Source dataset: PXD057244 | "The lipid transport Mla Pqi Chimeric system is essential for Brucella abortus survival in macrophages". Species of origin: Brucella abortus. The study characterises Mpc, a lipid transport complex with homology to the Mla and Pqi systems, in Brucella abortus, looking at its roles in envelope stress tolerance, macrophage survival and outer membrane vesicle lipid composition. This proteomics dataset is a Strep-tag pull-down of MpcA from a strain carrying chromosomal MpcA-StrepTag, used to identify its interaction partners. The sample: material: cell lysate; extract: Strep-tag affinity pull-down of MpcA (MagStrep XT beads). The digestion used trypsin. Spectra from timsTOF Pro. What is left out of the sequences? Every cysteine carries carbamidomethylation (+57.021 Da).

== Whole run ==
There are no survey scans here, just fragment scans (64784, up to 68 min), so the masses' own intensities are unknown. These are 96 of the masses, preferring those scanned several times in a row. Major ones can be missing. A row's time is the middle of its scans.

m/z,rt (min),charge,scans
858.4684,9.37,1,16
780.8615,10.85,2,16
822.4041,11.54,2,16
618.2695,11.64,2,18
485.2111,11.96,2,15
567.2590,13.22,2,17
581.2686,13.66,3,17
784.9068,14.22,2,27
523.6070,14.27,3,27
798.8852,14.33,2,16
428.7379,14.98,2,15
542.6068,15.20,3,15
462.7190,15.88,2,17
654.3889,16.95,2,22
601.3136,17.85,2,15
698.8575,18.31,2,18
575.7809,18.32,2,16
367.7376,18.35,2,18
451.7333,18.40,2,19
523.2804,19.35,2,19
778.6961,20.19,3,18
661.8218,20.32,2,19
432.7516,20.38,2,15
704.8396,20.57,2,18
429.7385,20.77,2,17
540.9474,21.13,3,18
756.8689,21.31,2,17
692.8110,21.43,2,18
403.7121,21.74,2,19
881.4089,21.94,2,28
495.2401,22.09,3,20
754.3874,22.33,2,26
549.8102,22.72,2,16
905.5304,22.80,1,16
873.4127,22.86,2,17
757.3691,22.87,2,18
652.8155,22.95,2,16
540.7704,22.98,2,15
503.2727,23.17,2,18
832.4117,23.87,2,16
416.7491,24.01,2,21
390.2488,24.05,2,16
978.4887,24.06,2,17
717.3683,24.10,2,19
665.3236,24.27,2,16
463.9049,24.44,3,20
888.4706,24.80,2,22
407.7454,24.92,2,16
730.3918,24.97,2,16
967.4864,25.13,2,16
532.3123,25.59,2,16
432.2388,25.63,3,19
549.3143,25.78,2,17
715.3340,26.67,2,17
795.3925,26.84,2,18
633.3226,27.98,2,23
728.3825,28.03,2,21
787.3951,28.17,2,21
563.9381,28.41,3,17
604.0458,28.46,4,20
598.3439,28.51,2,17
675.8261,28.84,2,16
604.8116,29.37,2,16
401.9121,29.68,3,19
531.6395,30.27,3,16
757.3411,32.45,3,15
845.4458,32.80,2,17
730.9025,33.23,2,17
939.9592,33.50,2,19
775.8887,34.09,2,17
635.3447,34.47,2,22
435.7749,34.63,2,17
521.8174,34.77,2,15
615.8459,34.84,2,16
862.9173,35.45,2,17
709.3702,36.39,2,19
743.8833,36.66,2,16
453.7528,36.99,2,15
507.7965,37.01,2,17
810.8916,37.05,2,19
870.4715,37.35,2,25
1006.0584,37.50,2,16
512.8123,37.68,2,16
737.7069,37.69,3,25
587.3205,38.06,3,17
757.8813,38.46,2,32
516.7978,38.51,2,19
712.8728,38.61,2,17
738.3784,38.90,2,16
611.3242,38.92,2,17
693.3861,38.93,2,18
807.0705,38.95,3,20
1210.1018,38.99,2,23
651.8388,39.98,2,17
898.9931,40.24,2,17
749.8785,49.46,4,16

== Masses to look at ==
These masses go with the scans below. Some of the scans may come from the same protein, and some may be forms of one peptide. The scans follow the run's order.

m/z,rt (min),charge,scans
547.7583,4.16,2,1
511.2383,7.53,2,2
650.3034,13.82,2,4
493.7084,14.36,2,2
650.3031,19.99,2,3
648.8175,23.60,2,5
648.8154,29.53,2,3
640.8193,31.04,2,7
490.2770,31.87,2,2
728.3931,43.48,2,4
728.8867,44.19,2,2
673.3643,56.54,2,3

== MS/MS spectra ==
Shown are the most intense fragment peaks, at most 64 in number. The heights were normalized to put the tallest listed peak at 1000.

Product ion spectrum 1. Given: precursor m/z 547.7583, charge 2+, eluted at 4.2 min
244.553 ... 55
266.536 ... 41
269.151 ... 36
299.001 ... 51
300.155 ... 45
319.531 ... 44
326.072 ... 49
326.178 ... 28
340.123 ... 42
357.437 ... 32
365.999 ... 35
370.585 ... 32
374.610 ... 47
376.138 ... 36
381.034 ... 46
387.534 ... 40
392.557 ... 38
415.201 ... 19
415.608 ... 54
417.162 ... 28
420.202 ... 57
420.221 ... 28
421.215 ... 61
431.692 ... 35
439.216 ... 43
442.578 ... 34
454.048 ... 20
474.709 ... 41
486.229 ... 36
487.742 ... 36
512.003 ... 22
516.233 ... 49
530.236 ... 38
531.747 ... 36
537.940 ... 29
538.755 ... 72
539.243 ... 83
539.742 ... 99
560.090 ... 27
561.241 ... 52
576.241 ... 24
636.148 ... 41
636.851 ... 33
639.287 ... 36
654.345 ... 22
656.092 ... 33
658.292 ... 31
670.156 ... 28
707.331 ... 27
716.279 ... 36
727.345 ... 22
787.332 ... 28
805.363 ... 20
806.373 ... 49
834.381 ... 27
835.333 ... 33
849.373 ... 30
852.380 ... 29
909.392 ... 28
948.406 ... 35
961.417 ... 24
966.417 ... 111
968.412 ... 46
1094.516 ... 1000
Sequence: no peptide assigned

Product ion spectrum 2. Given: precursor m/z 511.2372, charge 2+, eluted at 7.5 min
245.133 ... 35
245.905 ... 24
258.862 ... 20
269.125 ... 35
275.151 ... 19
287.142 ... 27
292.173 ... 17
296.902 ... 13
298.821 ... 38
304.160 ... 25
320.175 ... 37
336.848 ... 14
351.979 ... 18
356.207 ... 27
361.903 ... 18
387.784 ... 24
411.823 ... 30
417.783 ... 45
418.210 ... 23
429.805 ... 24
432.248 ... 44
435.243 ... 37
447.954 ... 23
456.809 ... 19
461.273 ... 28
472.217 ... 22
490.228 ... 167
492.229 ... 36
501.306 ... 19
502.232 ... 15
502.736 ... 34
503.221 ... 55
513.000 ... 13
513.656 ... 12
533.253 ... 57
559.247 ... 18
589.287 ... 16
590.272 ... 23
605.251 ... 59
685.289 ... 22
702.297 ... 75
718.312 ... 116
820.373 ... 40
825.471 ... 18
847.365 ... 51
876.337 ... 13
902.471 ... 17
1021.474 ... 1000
Sequence: unidentified

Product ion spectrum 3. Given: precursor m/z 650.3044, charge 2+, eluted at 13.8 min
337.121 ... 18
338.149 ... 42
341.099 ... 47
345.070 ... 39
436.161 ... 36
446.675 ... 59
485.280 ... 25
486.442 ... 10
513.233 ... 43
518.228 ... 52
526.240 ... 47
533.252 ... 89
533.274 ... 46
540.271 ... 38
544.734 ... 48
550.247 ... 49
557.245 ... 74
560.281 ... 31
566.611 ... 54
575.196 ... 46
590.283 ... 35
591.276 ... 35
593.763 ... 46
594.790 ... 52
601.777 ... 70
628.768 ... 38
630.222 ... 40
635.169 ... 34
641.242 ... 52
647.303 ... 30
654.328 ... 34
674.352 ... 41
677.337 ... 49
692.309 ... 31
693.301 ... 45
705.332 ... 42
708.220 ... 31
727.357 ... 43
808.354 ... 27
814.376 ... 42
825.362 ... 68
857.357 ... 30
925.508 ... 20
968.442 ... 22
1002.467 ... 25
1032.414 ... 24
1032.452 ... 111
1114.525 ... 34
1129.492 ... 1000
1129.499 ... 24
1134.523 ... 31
Sequence: VAPPENPM[+15.9949]SADR (0.90)
Source protein: DNA-binding response regulator (BruAb1_0134, Q57FN7)
Fragment annotation: y10 1129.492, y9 1032.452, y6-NH3++ 338.149, b6-H2O 590.283, b6-NH3 591.276, y6 692.309, y9-CH4SO 968.442

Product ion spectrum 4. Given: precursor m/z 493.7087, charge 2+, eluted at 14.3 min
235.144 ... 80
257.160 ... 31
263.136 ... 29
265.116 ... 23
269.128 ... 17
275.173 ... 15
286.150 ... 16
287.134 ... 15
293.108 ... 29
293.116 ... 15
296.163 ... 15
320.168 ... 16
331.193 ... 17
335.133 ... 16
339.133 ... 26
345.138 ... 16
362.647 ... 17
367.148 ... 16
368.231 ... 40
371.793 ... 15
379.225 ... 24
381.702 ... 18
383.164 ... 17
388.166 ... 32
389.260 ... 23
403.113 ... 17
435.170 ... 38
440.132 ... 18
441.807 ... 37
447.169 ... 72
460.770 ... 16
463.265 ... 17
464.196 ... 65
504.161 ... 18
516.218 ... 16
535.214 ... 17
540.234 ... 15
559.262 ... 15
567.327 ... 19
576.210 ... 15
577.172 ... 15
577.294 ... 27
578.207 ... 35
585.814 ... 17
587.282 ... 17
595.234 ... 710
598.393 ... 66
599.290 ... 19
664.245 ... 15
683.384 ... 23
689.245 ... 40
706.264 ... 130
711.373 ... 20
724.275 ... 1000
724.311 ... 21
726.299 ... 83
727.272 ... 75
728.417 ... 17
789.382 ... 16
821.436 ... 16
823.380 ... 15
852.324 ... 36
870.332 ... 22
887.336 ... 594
Sequence: VYEMCER (0.99)
Source protein: DNA-binding response regulator (BruAb1_0134, Q57FN7)
Fragment annotation: y5 724.275, y4 595.234, y6 887.336, y5-H2O 706.264, a2 235.144, y3-NH3 447.169, y3 464.196, y6-H2O++ 435.170, y4-NH3 578.207, b2 263.136, YE-CO internal 265.116, y5++ 362.647, y2-H2O 286.150, YE internal 293.116, y2-NH3 287.134

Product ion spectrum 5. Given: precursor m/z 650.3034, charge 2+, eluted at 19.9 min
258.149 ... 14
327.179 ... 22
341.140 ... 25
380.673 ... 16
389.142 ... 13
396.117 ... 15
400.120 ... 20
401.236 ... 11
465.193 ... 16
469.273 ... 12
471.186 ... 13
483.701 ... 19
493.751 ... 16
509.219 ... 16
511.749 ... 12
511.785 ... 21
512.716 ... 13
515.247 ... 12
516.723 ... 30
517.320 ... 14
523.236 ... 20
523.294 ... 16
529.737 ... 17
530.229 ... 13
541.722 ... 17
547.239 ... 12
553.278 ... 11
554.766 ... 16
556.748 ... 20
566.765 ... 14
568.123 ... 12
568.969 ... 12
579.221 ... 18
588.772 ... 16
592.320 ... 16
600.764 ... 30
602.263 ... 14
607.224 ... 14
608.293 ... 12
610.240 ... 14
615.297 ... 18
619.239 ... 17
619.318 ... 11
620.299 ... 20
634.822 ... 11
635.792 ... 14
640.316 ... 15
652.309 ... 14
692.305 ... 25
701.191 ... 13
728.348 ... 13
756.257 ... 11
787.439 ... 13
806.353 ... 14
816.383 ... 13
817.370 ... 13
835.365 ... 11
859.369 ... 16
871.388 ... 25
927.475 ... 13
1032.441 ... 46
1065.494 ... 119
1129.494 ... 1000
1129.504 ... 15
Same precursor as scan 3, but 6 min later. The peaks in common include scan 3's y6, y9 and y10.
Sequence: VAPPENPM[+15.9949]SADR (0.90)
Source protein: DNA-binding response regulator (BruAb1_0134, Q57FN7)
Fragment annotation: y10 1129.494, y10-CH4SO 1065.494, y9 1032.441, y9++ 516.723, y11++ 600.764, y6 692.305, y8-CH4SO 871.388, y7 806.353, b6 608.293, b8-NH3 835.365

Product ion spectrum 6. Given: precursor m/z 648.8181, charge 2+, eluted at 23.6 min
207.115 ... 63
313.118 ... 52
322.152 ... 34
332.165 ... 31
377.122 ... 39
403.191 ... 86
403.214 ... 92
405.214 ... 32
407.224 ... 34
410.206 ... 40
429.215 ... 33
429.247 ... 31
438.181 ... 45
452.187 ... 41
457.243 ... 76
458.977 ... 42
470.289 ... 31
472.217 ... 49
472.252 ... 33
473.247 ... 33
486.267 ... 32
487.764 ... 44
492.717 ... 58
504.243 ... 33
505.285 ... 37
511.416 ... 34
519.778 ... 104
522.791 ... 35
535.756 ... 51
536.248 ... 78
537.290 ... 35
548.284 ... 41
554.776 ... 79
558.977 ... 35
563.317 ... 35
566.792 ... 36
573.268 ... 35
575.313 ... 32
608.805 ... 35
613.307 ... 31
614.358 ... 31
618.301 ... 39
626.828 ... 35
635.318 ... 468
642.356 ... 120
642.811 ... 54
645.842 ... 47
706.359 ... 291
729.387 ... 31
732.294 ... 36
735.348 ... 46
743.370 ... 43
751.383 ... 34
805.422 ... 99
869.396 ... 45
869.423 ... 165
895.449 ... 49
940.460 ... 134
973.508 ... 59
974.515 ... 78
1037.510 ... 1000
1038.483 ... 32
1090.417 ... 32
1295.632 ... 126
Sequence: TSAPAYAVVDM[+15.9949]R (0.99)
Source protein: DNA-binding response regulator (BruAb1_0134, Q57FN7)
Fragment annotation: y9 1037.510, y5 635.318, y6 706.359, y7 869.423, y8 940.460, y6-CH4SO 642.356, y7-CH4SO 805.422, y10++ 554.776, y4 536.248, y9-CH4SO 973.508, b8-H2O 743.370, b5-H2O 410.206, y5-NH3 618.301, b6-H2O 573.268, y2 322.152, y4-CH4SO 472.252, AYAV internal 405.214

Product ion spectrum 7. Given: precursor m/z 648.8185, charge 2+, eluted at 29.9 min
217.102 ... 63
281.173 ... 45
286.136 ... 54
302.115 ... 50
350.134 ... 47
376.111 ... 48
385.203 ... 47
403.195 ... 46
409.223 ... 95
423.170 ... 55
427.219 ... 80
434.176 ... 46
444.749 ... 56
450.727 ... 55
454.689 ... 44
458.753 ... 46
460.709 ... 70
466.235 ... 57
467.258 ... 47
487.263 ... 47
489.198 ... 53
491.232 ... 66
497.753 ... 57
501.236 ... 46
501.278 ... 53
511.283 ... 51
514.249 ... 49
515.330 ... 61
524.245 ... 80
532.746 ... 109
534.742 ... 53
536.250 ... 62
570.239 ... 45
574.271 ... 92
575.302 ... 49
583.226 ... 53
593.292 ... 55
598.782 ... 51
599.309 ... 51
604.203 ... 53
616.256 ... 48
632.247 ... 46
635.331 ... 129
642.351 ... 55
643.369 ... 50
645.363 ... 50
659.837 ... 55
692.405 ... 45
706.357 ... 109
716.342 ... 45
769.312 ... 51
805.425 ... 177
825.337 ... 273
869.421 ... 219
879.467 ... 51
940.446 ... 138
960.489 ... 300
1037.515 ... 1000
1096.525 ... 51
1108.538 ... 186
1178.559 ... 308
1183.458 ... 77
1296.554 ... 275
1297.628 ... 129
Same precursor as scan 6, but 6 min later. The peaks in common include that scan's y4, y6, y7, y8 and y9.
Sequence: TSAPAYAVVDM[+15.9949]R (0.99)
Source protein: DNA-binding response regulator (BruAb1_0134, Q57FN7)
Fragment annotation: y9 1037.515, y11-NH3 1178.559, y7 869.421, y10 1108.538, y7-CH4SO 805.425, y8 940.446, y6 706.357, y4 536.250, APAY internal 403.195

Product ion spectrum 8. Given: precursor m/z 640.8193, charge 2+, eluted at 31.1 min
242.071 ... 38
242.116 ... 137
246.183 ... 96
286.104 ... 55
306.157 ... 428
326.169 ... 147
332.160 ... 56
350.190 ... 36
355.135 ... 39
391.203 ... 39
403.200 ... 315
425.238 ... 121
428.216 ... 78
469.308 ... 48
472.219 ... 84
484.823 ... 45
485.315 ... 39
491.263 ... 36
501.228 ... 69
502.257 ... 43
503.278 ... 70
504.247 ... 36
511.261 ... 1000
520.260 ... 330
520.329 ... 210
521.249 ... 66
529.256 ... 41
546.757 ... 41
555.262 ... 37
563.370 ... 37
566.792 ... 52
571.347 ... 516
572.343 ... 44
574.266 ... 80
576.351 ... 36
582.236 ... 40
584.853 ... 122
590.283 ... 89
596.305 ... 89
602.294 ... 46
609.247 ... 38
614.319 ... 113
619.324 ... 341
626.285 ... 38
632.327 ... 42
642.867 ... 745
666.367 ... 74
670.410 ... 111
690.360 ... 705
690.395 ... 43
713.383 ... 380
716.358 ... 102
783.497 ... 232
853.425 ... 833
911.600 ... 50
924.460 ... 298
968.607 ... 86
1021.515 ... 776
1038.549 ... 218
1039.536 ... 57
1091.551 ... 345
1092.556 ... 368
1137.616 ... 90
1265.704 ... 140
Against scan 6, the neutral mass is about 16.00 Da lighter. Shifted by that mass: that scan's y2 to 306.157, y4 to 520.260, y5 to 619.324, y6 to 690.360, y7 to 853.425.
Sequence: TSAPAYAVVDMR (0.99)
Source protein: DNA-binding response regulator (BruAb1_0134, Q57FN7)
Fragment annotation: y9++ 511.261, y7 853.425, y9 1021.515, y6 690.360, y2 306.157, y10 1092.556, y5 619.324, y4 520.260, APAY internal 403.200, y8 924.460, b3-H2O 242.116, b5 428.216, PAY internal 332.160, y5-NH3 602.294, y9-H2O++ 502.257

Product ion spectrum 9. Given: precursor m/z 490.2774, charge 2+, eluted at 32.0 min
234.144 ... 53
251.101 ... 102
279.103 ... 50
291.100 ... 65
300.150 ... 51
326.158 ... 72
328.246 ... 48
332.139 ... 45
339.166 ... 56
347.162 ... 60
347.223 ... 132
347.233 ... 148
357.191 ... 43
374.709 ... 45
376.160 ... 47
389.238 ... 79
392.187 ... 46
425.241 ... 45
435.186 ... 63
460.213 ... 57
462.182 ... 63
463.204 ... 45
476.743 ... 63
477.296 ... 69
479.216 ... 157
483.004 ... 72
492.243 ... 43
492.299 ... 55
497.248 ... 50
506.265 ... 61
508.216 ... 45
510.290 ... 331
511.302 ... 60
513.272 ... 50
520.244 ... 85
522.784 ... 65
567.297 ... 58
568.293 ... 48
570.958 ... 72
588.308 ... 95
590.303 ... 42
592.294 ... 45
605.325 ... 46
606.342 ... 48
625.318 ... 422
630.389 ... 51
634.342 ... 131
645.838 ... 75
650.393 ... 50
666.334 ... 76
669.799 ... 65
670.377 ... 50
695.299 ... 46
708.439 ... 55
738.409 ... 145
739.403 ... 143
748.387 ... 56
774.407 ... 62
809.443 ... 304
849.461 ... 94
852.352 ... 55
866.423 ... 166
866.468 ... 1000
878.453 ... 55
Sequence: LGAIDYLSK (0.99)
Source protein: DNA-binding response regulator (BruAb1_0134, Q57FN7)
Fragment annotation: y8 866.468, y5 625.318, y4 510.290, y7 809.443, DYLS internal 479.216, y3 347.233, y6 738.409, y2 234.144

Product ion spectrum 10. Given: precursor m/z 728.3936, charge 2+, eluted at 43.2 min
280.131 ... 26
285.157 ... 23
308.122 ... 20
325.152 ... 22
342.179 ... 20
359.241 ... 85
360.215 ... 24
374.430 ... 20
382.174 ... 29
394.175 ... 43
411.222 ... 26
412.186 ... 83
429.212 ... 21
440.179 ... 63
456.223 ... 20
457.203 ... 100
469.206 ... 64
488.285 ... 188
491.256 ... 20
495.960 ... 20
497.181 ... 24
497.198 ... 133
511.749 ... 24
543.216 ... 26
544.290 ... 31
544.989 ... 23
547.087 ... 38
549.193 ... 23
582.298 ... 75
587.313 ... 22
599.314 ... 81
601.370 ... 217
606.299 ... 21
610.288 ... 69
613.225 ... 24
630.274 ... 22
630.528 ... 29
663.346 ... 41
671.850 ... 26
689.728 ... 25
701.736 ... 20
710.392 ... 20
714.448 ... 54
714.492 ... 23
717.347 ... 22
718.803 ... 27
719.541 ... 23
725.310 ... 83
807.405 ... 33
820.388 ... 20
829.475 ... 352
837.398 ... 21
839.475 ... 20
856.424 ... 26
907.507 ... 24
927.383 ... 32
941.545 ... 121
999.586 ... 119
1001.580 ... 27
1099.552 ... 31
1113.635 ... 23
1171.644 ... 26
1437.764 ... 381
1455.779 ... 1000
Sequence: LGDGNGLDIIEAIR (0.99)
Source protein: DNA-binding response regulator (BruAb1_0134, Q57FN7)
Fragment annotation: precursor 1455.779, y7 829.475, y5 601.370, y4 488.285, b6-NH3 497.198, y9 999.586, b5 457.203, y3 359.241, b8-NH3 725.310, b7-NH3 610.288, b5-NH3 440.179, y6 714.448, y13-NH3++ 663.346, y13++ 671.850, y10 1113.635, NGL internal 285.157, b4-H2O 325.152, a5 429.212, b9-H2O 837.398, GNGL internal 342.179

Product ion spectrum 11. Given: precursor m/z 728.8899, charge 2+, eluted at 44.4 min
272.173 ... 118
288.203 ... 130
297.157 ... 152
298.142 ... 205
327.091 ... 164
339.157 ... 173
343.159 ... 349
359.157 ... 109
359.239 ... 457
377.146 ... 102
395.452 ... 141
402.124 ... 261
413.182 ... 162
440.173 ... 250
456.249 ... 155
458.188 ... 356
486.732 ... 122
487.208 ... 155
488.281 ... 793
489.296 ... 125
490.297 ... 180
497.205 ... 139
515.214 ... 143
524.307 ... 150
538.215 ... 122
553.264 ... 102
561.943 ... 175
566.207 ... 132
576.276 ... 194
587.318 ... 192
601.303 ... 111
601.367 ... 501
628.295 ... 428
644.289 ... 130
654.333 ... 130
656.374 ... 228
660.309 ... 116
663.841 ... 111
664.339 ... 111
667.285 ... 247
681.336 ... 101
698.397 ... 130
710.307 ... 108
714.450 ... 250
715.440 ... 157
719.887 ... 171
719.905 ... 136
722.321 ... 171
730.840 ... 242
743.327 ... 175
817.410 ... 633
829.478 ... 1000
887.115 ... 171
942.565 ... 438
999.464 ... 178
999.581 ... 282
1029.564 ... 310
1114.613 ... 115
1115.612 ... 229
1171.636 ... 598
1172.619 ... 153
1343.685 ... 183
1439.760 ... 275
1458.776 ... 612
Against scan 10, the neutral mass is about 0.99 Da heavier. Recurring here: scan 10's y3, y4, y5, y6, y7 and y9. Shifted by that mass: that scan's b5 to 458.188, y10 to 1114.613.
Sequence: LGDGN[+0.9840]GLDIIEAIR (0.99)
Source protein: DNA-binding response regulator (BruAb1_0134, Q57FN7)
Fragment annotation: y7 829.478, y4 488.281, y11 1171.636, y5 601.367, y3 359.239, y8 942.565, b7 628.295, b5 458.188, b4 343.159, y9 999.581, b5-H2O 440.173, y6 714.450, y13 1343.685, b8 743.327, precursor-H2O++ 719.887, b6 515.214, b6-H2O 497.205, y2 288.203, y10 1114.613, y13-NH3++ 663.841, y13-NH3++ isotope 664.339

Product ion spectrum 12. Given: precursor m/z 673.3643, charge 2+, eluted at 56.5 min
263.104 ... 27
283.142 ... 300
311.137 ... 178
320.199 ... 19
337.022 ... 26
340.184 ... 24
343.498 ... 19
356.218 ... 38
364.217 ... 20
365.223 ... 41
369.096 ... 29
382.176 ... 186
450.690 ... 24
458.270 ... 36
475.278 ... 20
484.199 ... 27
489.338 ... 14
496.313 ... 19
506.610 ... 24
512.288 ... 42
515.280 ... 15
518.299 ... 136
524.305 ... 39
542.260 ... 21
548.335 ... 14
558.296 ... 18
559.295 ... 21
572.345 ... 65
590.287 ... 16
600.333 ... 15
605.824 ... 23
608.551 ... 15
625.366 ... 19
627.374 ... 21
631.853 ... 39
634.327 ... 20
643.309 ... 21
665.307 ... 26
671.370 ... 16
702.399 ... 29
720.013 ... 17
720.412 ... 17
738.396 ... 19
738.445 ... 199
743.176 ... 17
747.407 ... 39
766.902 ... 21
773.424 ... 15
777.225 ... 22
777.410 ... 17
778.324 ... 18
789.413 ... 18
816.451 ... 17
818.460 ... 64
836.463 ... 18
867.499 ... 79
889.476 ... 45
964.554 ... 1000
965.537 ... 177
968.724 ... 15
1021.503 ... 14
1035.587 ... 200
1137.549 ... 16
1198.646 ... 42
Sequence: unassigned

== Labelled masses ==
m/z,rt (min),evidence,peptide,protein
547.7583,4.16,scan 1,unlabelled,-
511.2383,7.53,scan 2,unlabelled,-
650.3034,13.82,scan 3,VAPPENPM[+15.9949]SADR,DNA-binding response regulator (Q57FN7)
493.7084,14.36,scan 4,VYEMCER,DNA-binding response regulator (Q57FN7)
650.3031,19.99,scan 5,VAPPENPM[+15.9949]SADR,DNA-binding response regulator (Q57FN7)
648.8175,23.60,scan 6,TSAPAYAVVDM[+15.9949]R,DNA-binding response regulator (Q57FN7)
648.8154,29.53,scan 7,TSAPAYAVVDM[+15.9949]R,DNA-binding response regulator (Q57FN7)
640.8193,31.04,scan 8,TSAPAYAVVDMR,DNA-binding response regulator (Q57FN7)
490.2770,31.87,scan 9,LGAIDYLSK,DNA-binding response regulator (Q57FN7)
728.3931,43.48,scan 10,LGDGNGLDIIEAIR,DNA-binding response regulator (Q57FN7)
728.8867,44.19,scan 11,LGDGN[+0.9840]GLDIIEAIR,DNA-binding response regulator (Q57FN7)
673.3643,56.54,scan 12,unlabelled,-

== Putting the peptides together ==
- Scans 3, 4, 5, 6, 7, 8, 9, 10 and 11: 5 peptides of DNA-binding response regulator (BruAb1_0134, Q57FN7). These scans cover residues 57-82, 108-116, 135-146 and 155-161 of its 187 residues.